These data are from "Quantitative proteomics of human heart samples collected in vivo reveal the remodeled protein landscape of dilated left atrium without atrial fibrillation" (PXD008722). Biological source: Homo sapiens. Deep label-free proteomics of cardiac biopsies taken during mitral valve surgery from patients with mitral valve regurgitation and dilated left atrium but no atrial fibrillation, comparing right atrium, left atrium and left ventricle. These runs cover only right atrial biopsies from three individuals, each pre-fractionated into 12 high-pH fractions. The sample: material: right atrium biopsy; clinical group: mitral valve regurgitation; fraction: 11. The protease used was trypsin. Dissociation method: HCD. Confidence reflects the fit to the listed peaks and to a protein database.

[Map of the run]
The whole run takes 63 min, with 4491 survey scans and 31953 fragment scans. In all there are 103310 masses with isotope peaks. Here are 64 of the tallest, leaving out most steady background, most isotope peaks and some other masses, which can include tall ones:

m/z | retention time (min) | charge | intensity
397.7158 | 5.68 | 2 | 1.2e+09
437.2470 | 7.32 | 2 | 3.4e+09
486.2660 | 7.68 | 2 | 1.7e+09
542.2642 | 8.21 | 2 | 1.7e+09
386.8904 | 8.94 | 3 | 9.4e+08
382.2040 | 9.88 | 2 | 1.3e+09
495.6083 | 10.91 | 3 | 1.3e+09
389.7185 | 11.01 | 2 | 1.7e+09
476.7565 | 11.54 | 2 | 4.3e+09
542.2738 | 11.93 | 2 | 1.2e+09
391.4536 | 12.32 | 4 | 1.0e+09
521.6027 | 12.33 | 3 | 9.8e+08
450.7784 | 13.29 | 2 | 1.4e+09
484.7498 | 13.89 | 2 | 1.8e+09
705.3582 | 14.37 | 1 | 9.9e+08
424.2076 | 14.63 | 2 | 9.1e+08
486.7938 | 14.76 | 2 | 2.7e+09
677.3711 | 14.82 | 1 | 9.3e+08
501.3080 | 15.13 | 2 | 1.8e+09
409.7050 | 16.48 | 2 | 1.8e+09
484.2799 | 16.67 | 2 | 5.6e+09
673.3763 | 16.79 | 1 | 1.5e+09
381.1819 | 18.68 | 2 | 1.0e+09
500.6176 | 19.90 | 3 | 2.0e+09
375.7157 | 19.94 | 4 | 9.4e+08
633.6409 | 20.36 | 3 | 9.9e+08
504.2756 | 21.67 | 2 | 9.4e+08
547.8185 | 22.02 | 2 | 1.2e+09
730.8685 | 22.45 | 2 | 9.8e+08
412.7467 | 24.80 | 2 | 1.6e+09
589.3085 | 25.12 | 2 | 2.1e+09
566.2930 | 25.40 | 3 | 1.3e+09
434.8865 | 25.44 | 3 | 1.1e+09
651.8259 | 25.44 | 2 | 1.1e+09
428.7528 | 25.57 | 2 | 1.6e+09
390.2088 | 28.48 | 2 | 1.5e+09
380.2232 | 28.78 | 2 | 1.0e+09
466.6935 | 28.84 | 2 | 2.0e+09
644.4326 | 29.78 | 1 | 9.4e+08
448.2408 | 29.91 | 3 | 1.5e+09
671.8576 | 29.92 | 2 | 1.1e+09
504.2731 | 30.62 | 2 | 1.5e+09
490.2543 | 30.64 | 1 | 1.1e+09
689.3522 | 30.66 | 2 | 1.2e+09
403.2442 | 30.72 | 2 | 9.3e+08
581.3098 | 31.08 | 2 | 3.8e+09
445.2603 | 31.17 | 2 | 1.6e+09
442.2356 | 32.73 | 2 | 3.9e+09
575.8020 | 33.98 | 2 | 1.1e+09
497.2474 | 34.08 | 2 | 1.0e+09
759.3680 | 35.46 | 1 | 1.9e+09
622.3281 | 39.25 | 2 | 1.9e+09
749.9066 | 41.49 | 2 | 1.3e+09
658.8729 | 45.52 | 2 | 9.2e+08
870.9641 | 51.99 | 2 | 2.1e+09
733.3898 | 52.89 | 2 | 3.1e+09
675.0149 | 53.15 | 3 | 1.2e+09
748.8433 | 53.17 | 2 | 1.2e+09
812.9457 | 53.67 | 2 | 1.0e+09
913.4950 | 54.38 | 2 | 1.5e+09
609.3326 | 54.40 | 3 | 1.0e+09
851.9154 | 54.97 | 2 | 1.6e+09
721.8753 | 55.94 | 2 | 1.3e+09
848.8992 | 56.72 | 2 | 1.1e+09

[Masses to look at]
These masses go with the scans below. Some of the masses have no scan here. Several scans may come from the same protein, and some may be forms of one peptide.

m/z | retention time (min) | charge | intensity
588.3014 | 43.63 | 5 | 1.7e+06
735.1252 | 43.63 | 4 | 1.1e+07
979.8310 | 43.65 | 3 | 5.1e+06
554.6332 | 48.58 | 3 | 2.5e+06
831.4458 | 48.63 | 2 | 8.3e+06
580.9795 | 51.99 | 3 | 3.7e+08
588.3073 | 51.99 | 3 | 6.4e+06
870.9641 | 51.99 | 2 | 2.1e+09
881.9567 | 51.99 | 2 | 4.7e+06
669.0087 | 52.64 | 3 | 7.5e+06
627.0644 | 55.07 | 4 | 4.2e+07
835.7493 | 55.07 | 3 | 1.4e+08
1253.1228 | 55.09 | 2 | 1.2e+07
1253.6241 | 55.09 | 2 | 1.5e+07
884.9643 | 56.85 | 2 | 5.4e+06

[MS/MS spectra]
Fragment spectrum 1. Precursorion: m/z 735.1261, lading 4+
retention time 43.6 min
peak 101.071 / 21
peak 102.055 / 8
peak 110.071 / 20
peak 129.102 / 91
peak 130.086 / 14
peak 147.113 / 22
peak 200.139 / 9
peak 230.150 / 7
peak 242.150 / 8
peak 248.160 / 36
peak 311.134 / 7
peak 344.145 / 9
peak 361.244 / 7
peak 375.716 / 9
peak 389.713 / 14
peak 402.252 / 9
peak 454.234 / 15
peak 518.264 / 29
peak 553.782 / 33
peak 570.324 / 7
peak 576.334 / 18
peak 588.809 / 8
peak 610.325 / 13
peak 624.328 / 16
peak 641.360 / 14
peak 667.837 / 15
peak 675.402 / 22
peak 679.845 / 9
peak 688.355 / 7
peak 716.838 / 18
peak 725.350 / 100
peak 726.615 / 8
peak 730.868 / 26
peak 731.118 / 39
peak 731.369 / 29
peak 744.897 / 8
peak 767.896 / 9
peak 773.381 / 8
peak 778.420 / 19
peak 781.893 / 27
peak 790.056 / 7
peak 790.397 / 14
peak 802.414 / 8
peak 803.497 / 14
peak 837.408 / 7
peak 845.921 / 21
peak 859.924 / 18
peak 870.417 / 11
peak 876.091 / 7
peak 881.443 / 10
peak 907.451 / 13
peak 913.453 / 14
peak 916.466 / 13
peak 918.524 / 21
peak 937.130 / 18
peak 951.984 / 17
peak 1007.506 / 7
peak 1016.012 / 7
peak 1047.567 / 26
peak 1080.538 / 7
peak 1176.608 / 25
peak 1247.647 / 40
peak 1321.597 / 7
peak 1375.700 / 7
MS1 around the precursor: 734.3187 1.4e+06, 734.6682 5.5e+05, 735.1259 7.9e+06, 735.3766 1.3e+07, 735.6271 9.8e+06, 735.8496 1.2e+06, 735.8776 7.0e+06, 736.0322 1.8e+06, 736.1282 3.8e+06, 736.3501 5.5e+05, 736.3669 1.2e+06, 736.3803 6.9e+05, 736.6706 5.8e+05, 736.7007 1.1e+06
Peak identities: imm. Q at 101.071 | imm. E at 102.055 | imm. H at 110.071 | y1-H2O+ at 129.102 | y1-NH3+ at 130.086 | y1+ at 147.113 | b2+ at 200.139 | y2-H2O+ at 230.150 | internal LQ at 242.150 | y2+ at 248.160 | internal LDD at 344.145 | y3+ at 361.244 | b7++ at 389.713 | y7++ at 402.252 | b8++ at 454.234 | b9++ at 518.264 | b10++ at 553.782 | b5+ at 570.324 | y5+ at 576.334 | y10++ at 588.809 | b11++ at 610.325 | y11++ at 624.328 | b6+ at 641.360 | b12++ at 667.837 | y6+ at 675.402 | y12-NH3++ at 679.845 | y12++ at 688.355 | b13-NH3++ at 716.838 | b13++ at 725.350 | precursor-NH3++++ at 730.868 | precursor-NH3++++ 13C at 731.118 | precursor-NH3++++ 13C2 at 731.369 | y13++ at 744.897 | b14-NH3++ at 773.381 | b7+ at 778.420 | b14++ at 781.893 | y21+++ at 790.056 | y21+++ 13C at 790.397 | y14++ at 802.414 | y7+ at 803.497 | b15-NH3++ at 837.408 | b15++ at 845.921 | y15++ at 859.924 | b16++ at 881.443 | y24+++ at 913.453 | y16++ at 916.466 | y8+ at 918.524 | y25+++ at 937.130 | y17++ at 951.984 | y18-NH3++ at 1007.506 | y18++ at 1016.012 | y9+ at 1047.567 | y19++ at 1080.538 | y10+ at 1176.608 | y11+ at 1247.647 | y12+ at 1375.700
Candidate: KALQEAHQ[Deamidated]QALDDLQAEEDKVNTLTK, probability 98%
From: Myosin-7 (MYH7, P12883)

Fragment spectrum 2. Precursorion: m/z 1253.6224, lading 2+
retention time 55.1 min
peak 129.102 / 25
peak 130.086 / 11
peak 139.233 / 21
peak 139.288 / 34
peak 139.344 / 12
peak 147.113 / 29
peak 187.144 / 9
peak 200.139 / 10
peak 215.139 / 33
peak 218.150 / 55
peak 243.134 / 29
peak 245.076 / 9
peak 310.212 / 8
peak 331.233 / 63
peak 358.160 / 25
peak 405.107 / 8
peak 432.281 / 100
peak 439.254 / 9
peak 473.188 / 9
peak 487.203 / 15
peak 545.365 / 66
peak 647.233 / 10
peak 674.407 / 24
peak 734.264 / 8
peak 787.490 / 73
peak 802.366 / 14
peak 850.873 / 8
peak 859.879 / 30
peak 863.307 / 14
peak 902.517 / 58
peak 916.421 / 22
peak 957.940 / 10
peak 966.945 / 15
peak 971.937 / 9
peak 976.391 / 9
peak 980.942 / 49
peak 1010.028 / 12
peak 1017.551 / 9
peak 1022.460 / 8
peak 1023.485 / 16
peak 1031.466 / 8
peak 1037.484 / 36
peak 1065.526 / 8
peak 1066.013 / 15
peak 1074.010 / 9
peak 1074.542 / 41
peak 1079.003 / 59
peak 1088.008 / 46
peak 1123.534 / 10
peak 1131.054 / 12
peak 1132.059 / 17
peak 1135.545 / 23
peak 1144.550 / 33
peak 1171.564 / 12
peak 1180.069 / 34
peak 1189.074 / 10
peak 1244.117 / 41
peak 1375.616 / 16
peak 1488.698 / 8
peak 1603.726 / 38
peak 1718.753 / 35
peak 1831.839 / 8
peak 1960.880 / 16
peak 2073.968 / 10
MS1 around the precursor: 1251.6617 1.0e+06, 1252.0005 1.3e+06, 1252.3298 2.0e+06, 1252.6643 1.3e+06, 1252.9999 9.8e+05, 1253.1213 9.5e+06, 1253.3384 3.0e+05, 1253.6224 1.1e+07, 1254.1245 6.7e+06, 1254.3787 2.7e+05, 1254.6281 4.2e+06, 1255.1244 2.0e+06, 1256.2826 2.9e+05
Peak identities: y1-H2O+ at 129.102 | y1-NH3+ at 130.086 | y1+ at 147.113 | y2-H2O+ at 200.139 | a2+ at 215.139 | y2+ at 218.150 | b2+ at 243.134 | internal ED at 245.076 | y3+ at 331.233 | b3+ at 358.160 | internal DEC[Carbamidomethyl] at 405.107 | y4+ at 432.281 | internal DDLE at 473.188 | b4+ at 487.203 | y5+ at 545.365 | b5+ at 647.233 | y6+ at 674.407 | b6+ at 734.264 | y7+ at 787.490 | b13++ at 802.366 | b14-H2O++ at 850.873 | b14++ at 859.879 | b7+ at 863.307 | y8+ at 902.517 | b15++ at 916.421 | b16-H2O++ at 971.937 | b8+ at 976.391 | b16++ at 980.942 | y17++ at 1010.028 | y9+ at 1017.551 | b17++ at 1037.484 | y18++ at 1074.542 | b18-H2O++ at 1079.003 | b18++ at 1088.008 | y19-NH3++ at 1123.534 | y19++ at 1132.059 | b19-H2O++ at 1135.545 | b19++ at 1144.550 | b20-NH3++ at 1171.564 | b20++ at 1180.069 | precursor-H2O++ at 1244.117 | b11+ at 1375.616 | b12+ at 1488.698 | b13+ at 1603.726 | b14+ at 1718.753 | b15+ at 1831.839 | b16+ at 1960.880 | b17+ at 2073.968
Candidate: LEDEC[Carbamidomethyl]SELKRDIDDLELTLAK picked at isotope +1, probability 99%
From: Myosin-7 (MYH7, P12883)

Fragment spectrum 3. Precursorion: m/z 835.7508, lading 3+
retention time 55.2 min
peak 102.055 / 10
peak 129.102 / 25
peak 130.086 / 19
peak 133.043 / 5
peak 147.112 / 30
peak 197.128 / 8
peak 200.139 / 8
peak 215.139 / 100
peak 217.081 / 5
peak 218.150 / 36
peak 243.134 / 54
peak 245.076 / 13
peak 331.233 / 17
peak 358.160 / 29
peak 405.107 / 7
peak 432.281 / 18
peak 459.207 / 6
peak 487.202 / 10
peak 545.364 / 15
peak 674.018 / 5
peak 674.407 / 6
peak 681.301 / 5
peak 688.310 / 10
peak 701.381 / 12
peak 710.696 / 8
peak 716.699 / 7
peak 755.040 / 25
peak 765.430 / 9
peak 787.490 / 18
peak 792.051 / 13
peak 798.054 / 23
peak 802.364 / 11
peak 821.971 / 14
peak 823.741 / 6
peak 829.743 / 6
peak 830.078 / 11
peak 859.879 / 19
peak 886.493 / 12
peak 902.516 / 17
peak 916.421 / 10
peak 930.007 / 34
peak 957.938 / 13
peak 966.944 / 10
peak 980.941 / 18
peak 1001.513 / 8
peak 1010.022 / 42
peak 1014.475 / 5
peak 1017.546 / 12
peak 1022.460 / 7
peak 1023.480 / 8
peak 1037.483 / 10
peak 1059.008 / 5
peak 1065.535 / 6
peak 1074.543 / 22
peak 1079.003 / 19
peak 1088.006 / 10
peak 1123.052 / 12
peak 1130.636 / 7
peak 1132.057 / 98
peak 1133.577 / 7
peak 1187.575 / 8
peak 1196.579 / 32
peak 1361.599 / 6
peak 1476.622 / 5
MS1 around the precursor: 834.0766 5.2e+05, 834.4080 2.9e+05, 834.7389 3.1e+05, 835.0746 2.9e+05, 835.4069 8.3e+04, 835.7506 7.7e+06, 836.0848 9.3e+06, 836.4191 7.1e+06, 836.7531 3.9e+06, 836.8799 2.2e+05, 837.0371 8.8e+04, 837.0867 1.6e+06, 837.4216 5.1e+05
Peak identities: imm. E at 102.055 | y1-H2O+ at 129.102 | y1-NH3+ at 130.086 | imm. C(cam) at 133.043 | y1+ at 147.112 | y2-H2O+ at 200.139 | a2+ at 215.139 | internal SE at 217.081 | y2+ at 218.150 | b2+ at 243.134 | internal ED at 245.076 | y3+ at 331.233 | b3+ at 358.160 | internal DEC[Carbamidomethyl] at 405.107 | y4+ at 432.281 | a4+ at 459.207 | b4+ at 487.202 | y5+ at 545.364 | y6+ at 674.407 | b11++ at 688.310 | y12++ at 701.381 | y18+++ at 716.699 | y19+++ at 755.040 | y13++ at 765.430 | y7+ at 787.490 | y20+++ at 798.054 | b13++ at 802.364 | y14++ at 821.971 | precursor-H2O+++ at 829.743 | precursor-NH3+++ at 830.078 | b14++ at 859.879 | y15++ at 886.493 | y8+ at 902.516 | b15++ at 916.421 | y16++ at 930.007 | b16++ at 980.941 | y17-NH3++ at 1001.513 | y17++ at 1010.022 | y9+ at 1017.546 | b17++ at 1037.483 | y18-H2O++ at 1065.535 | y18++ at 1074.543 | b18-H2O++ at 1079.003 | b18++ at 1088.006 | y19-H2O++ at 1123.052 | y10+ at 1130.636 | y19++ at 1132.057 | y20-H2O++ at 1187.575 | y20++ at 1196.579
Candidate: LEDEC[Carbamidomethyl]SELKRDIDDLELTLAK, probability 99%
From: Myosin-7 (MYH7, P12883)

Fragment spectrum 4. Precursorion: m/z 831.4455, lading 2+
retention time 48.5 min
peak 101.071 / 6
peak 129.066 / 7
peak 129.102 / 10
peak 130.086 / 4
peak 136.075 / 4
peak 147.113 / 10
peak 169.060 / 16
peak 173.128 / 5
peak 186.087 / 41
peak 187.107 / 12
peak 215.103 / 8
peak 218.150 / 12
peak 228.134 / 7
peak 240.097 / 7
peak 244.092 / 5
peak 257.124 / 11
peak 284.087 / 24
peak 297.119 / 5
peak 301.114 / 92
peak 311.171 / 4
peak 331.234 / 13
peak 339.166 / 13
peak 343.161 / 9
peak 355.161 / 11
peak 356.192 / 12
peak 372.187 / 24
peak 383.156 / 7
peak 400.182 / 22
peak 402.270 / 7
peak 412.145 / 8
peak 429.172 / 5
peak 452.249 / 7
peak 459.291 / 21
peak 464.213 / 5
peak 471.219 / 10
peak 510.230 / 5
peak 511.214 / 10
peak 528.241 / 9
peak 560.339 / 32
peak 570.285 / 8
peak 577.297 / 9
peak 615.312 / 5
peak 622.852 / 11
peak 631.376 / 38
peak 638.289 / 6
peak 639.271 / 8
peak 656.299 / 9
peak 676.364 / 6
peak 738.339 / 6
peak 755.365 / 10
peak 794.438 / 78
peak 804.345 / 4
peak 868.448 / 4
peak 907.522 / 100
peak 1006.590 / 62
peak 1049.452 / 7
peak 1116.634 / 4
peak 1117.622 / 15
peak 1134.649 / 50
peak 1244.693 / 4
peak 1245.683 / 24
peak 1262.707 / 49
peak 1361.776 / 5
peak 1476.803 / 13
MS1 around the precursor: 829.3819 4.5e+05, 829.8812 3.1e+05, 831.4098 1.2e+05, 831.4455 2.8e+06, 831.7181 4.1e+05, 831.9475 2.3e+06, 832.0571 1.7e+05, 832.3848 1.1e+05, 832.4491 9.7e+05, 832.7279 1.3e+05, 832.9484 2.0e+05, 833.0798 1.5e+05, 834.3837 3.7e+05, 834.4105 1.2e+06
Peak identities: imm. Q at 101.071 | internal GA at 129.066 | y1-H2O+ at 129.102 | y1-NH3+ at 130.086 | imm. Y at 136.075 | y1+ at 147.113 | b2-NH3+ at 169.060 | b2+ at 186.087 | internal N[Deamidated]V-CO at 187.107 | internal N[Deamidated]V at 215.103 | y2+ at 218.150 | internal VQ at 228.134 | internal QN[Deamidated] at 244.092 | internal QQ at 257.124 | b3-NH3+ at 284.087 | b3+ at 301.114 | y3+ at 331.234 | internal QN[Deamidated]V at 343.161 | internal VQQ at 356.192 | a4+ at 372.187 | b4-NH3+ at 383.156 | b4+ at 400.182 | y4+ at 402.270 | y5+ at 459.291 | internal QN[Deamidated]VQ at 471.219 | b5-H2O+ at 510.230 | b5-NH3+ at 511.214 | b5+ at 528.241 | y6+ at 560.339 | y12-H2O++ at 622.852 | y7+ at 631.376 | b6-H2O+ at 638.289 | b6-NH3+ at 639.271 | b6+ at 656.299 | b7-NH3+ at 738.339 | b7+ at 755.365 | y8+ at 794.438 | b8+ at 868.448 | y9+ at 907.522 | y10+ at 1006.590 | y11-H2O+ at 1116.634 | y11-NH3+ at 1117.622 | y11+ at 1134.649 | y12-H2O+ at 1244.693 | y12-NH3+ at 1245.683 | y12+ at 1262.707 | y13+ at 1361.776 | y14+ at 1476.803
Candidate: GQN[Deamidated]VQQVIYATGALAK, probability 99%
From: Myosin-7 (MYH7, P12883)

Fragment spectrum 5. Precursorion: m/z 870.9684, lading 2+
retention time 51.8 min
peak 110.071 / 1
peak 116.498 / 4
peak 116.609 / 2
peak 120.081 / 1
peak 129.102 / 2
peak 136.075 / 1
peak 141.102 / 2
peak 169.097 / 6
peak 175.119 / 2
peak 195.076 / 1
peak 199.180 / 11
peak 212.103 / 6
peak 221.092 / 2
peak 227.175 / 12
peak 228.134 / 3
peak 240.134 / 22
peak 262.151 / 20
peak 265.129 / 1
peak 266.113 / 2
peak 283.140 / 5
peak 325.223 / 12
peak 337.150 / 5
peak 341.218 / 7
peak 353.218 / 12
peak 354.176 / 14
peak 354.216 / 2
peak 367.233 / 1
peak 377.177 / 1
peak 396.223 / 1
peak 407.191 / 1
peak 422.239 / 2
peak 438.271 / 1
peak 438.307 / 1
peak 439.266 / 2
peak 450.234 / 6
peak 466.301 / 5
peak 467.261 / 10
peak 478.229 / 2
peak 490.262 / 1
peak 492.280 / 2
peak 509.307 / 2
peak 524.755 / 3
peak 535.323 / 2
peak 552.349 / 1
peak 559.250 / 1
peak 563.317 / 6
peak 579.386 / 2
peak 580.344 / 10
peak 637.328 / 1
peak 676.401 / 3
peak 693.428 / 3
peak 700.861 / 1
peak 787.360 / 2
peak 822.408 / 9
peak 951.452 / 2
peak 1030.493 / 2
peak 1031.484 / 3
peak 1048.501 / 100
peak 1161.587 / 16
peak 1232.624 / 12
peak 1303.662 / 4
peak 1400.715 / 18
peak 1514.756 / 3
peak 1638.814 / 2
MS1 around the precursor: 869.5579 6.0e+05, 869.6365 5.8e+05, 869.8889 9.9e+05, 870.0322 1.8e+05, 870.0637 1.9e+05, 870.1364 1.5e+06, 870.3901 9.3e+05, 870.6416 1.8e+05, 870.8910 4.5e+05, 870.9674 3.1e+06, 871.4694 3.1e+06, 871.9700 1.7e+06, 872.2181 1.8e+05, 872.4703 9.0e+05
Peak identities: imm. F at 120.081 | internal PA-CO at 141.102 | internal PA at 169.097 | y1+ at 175.119 | a2+ at 199.180 | internal NP at 212.103 | b2+ at 227.175 | internal LN at 228.134 | internal PAA at 240.134 | y2+ at 262.151 | internal NPA at 283.140 | b3+ at 341.218 | internal PAAI at 353.218 | internal NPAA at 354.176 | y3+ at 377.177 | internal LNPA at 396.223 | b4+ at 438.271 | y4+ at 490.262 | b5-NH3+ at 492.280 | b5+ at 509.307 | y9++ at 524.755 | a6+ at 552.349 | internal PEGQF at 559.250 | b6-NH3+ at 563.317 | b6+ at 580.344 | y5+ at 637.328 | b7-NH3+ at 676.401 | b7+ at 693.428 | y13++ at 700.861 | y7+ at 822.408 | y8+ at 951.452 | y9-H2O+ at 1030.493 | y9-NH3+ at 1031.484 | y9+ at 1048.501 | y10+ at 1161.587 | y11+ at 1232.624 | y12+ at 1303.662 | y13+ at 1400.715 | y14+ at 1514.756
Candidate: ILNPAAIPEGQFIDSR, probability 99%
From: Myosin-7 (MYH7, P12883)

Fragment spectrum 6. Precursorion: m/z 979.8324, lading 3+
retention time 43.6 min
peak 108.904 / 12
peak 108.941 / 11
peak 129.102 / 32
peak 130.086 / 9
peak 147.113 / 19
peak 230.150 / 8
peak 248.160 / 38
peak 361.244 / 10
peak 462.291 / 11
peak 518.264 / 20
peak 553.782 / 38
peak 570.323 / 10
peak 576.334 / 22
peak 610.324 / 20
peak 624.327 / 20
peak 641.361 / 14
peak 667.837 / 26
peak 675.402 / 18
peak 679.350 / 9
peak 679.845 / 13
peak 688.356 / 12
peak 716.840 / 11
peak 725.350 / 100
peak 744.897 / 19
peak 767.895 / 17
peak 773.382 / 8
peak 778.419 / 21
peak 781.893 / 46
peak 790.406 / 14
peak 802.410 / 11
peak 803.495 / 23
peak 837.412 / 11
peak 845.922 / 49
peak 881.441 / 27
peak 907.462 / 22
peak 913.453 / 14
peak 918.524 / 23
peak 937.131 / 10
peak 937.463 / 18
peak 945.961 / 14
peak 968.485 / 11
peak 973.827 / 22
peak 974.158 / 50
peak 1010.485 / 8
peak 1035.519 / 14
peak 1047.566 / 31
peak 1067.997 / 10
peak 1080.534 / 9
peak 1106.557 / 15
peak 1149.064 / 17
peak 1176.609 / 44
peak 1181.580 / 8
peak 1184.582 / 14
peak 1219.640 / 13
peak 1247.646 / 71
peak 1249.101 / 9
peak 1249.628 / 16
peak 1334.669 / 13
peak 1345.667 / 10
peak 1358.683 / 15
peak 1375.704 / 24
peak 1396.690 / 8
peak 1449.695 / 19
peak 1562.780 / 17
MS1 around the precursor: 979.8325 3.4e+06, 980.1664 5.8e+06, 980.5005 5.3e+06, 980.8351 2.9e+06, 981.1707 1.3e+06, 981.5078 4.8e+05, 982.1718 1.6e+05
Same neutral mass as scan 1, in a different charge state and at about the same time. Recurring here: that scan's y11++, y12+, y12++, y13++, y14++, y19++, y24+++ and y25+++.
Peak identities: y1-H2O+ at 129.102 | y1-NH3+ at 130.086 | y1+ at 147.113 | y2-H2O+ at 230.150 | y2+ at 248.160 | y3+ at 361.244 | y4+ at 462.291 | b9++ at 518.264 | b10++ at 553.782 | b5+ at 570.323 | y5+ at 576.334 | b11++ at 610.324 | y11++ at 624.327 | b6+ at 641.361 | b12++ at 667.837 | y6+ at 675.402 | y12-H2O++ at 679.350 | y12-NH3++ at 679.845 | y12++ at 688.356 | b13-NH3++ at 716.840 | b13++ at 725.350 | y13++ at 744.897 | b14-NH3++ at 773.382 | b7+ at 778.419 | b14++ at 781.893 | y14++ at 802.410 | y7+ at 803.495 | b15-NH3++ at 837.412 | b15++ at 845.922 | b16++ at 881.441 | b8+ at 907.462 | y24+++ at 913.453 | y8+ at 918.524 | y25+++ at 937.131 | y25+++ 13C at 937.463 | b17++ at 945.961 | precursor-H2O+++ at 973.827 | precursor-NH3+++ at 974.158 | b18++ at 1010.485 | b9+ at 1035.519 | y9+ at 1047.566 | b19++ at 1067.997 | y19++ at 1080.534 | b10+ at 1106.557 | y20++ at 1149.064 | y10+ at 1176.609 | b21++ at 1181.580 | y21++ at 1184.582 | b11+ at 1219.640 | y11+ at 1247.646 | y22++ at 1249.101 | b12+ at 1334.669 | b24++ at 1345.667 | y12-NH3+ at 1358.683 | y12+ at 1375.704 | y25-NH3++ at 1396.690 | b13+ at 1449.695 | b14+ at 1562.780
Candidate: KALQEAHQ[Deamidated]QALDDLQAEEDKVNTLTK, probability 90%; else KALQEAHQQ[Deamidated]ALDDLQAEEDKVNTLTK, probability 5%
From: Myosin-7 (MYH7, P12883)

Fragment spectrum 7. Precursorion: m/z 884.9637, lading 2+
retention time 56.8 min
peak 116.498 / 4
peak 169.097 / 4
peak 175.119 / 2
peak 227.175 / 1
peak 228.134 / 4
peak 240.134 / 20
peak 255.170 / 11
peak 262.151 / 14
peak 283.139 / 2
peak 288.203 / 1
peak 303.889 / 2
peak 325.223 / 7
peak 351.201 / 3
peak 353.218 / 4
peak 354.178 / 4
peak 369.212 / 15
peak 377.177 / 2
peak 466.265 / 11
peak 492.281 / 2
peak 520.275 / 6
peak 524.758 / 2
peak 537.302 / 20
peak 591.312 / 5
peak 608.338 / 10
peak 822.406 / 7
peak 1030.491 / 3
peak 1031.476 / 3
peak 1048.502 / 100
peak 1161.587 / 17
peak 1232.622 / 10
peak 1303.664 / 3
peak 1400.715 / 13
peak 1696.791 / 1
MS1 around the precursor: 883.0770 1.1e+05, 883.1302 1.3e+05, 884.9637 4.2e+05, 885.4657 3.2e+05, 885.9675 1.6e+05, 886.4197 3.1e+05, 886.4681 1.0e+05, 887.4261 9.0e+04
Against scan 5, the neutral mass is about 27.99 Da heavier. Shared peaks include that scan's y3+, y7+, y9+, y9++, y10+, y11+, y12+ and y13+. Moved by the same mass: scan 5's b2+ to 255.170, b3+ to 369.212, b4+ to 466.265, b5+ to 537.302, b6+ to 608.338.
Peak identities: internal PA at 169.097 | y1+ at 175.119 | a2+ at 227.175 | internal LN at 228.134 | internal PAA at 240.134 | b2+ at 255.170 | y2+ at 262.151 | internal NPA at 283.139 | b3-H2O+ at 351.201 | internal PAAI at 353.218 | internal NPAA at 354.178 | b3+ at 369.212 | y3+ at 377.177 | b4+ at 466.265 | b5-NH3+ at 520.275 | y9++ at 524.758 | b5+ at 537.302 | b6-NH3+ at 591.312 | b6+ at 608.338 | y7+ at 822.406 | y9-H2O+ at 1030.491 | y9-NH3+ at 1031.476 | y9+ at 1048.502 | y10+ at 1161.587 | y11+ at 1232.622 | y12+ at 1303.664 | y13+ at 1400.715
Candidate: [Formyl]-ILNPAAIPEGQFIDSR, probability 80%
From: Myosin-7 (MYH7, P12883), if the peptide is right

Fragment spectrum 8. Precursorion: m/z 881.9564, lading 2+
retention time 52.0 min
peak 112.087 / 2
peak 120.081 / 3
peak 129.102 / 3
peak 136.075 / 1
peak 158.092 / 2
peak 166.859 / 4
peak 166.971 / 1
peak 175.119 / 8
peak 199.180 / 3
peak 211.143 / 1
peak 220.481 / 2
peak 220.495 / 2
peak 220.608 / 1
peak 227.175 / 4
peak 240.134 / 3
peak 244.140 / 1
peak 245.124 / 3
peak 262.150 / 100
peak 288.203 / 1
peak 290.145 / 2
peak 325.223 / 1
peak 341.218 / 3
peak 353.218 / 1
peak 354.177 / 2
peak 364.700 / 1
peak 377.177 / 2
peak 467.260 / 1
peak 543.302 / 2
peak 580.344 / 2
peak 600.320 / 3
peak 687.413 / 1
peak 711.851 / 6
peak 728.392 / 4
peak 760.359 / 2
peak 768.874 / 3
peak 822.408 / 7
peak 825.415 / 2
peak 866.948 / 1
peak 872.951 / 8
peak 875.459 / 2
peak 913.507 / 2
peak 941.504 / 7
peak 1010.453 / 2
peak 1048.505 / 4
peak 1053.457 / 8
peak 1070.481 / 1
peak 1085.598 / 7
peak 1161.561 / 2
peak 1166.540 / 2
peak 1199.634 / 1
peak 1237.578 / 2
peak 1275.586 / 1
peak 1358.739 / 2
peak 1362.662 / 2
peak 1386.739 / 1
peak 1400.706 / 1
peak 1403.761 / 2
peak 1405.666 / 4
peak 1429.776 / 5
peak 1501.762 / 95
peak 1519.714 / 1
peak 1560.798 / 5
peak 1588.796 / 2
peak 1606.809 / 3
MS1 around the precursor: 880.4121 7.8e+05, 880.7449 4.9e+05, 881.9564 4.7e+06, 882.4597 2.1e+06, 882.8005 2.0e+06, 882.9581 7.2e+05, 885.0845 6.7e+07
Against scan 5, this peptide measures about 21.98 Da heavier. The peaks in common include that scan's b2+, b3+, b6+, y1+, y2+, y3+ and y7+. Moved by the same mass, divided by the ion's charge: that scan's y9+ to 1070.481, y13++ to 711.851.
Peak identities: imm. R-NH3 at 112.087 | imm. F at 120.081 | y1-NH3+ at 158.092 | y1+ at 175.119 | a2+ at 199.180 | internal IP at 211.143 | b2+ at 227.175 | internal PAA at 240.134 | y2-H2O+ at 244.140 | y2-NH3+ at 245.124 | y2+ at 262.150 | b3+ at 341.218 | internal PAAI at 353.218 | internal NPAA at 354.177 | y3+ at 377.177 | b6+ at 580.344 | y13++ at 711.851 | y14-NH3++ at 760.359 | y14++ at 768.874 | y7+ at 822.408 | y15++ at 825.415 | precursor-H2O++ at 872.951 | a9+ at 913.507 | b9+ at 941.504 | y9-NH3+ at 1053.457 | y9+ at 1070.481 | y10-NH3+ at 1166.540 | y11-NH3+ at 1237.578 | a13+ at 1358.739 | b13+ at 1386.739 | y13-NH3+ at 1405.666 | b14+ at 1501.762 | y14-NH3+ at 1519.714 | a15+ at 1560.798 | b15+ at 1588.796
Candidate: ILNPAAIPEGQFIDSR, carrying a sodium ion in place of a proton (+21.982 Da) at an undetermined site, probability 90%
From: Myosin-7 (MYH7, P12883)

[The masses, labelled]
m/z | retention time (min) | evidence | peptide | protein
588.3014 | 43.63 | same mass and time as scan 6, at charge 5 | KALQEAHQ[Deamidated]QALDDLQAEEDKVNTLTK (site uncertain) | MYH7
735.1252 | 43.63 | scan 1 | KALQEAHQ[Deamidated]QALDDLQAEEDKVNTLTK | MYH7
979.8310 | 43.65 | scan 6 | KALQEAHQ[Deamidated]QALDDLQAEEDKVNTLTK (site uncertain) | MYH7
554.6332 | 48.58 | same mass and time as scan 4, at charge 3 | GQN[Deamidated]VQQVIYATGALAK | MYH7
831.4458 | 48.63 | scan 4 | GQN[Deamidated]VQQVIYATGALAK | MYH7
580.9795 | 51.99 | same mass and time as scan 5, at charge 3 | ILNPAAIPEGQFIDSR | MYH7
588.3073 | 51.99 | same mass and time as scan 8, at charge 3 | ILNPAAIPEGQFIDSR + a sodium ion in place of a proton (+21.982 Da) (site open) | MYH7
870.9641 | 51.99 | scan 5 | ILNPAAIPEGQFIDSR | MYH7
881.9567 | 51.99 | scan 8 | ILNPAAIPEGQFIDSR with a sodium ion in place of a proton (+21.982 Da) (unlocalised) | MYH7
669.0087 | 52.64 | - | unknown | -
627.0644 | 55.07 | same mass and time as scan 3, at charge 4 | LEDEC[Carbamidomethyl]SELKRDIDDLELTLAK | MYH7
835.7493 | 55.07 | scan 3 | LEDEC[Carbamidomethyl]SELKRDIDDLELTLAK | MYH7
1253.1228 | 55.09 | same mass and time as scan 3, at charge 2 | LEDEC[Carbamidomethyl]SELKRDIDDLELTLAK | MYH7
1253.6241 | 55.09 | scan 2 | LEDEC[Carbamidomethyl]SELKRDIDDLELTLAK picked at isotope +1 | MYH7
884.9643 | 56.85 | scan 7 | [Formyl]-ILNPAAIPEGQFIDSR (uncertain) | MYH7, if the peptide is right

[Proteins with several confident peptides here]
- Scans 1, 2, 3, 4, 5, 6 and 8: 4 peptides of Myosin-7 (MYH7, P12883). These scans cover residues 414-429, 724-739, 943-963 and 997-1022 of its 1935 residues. Scan 7 may belong here too.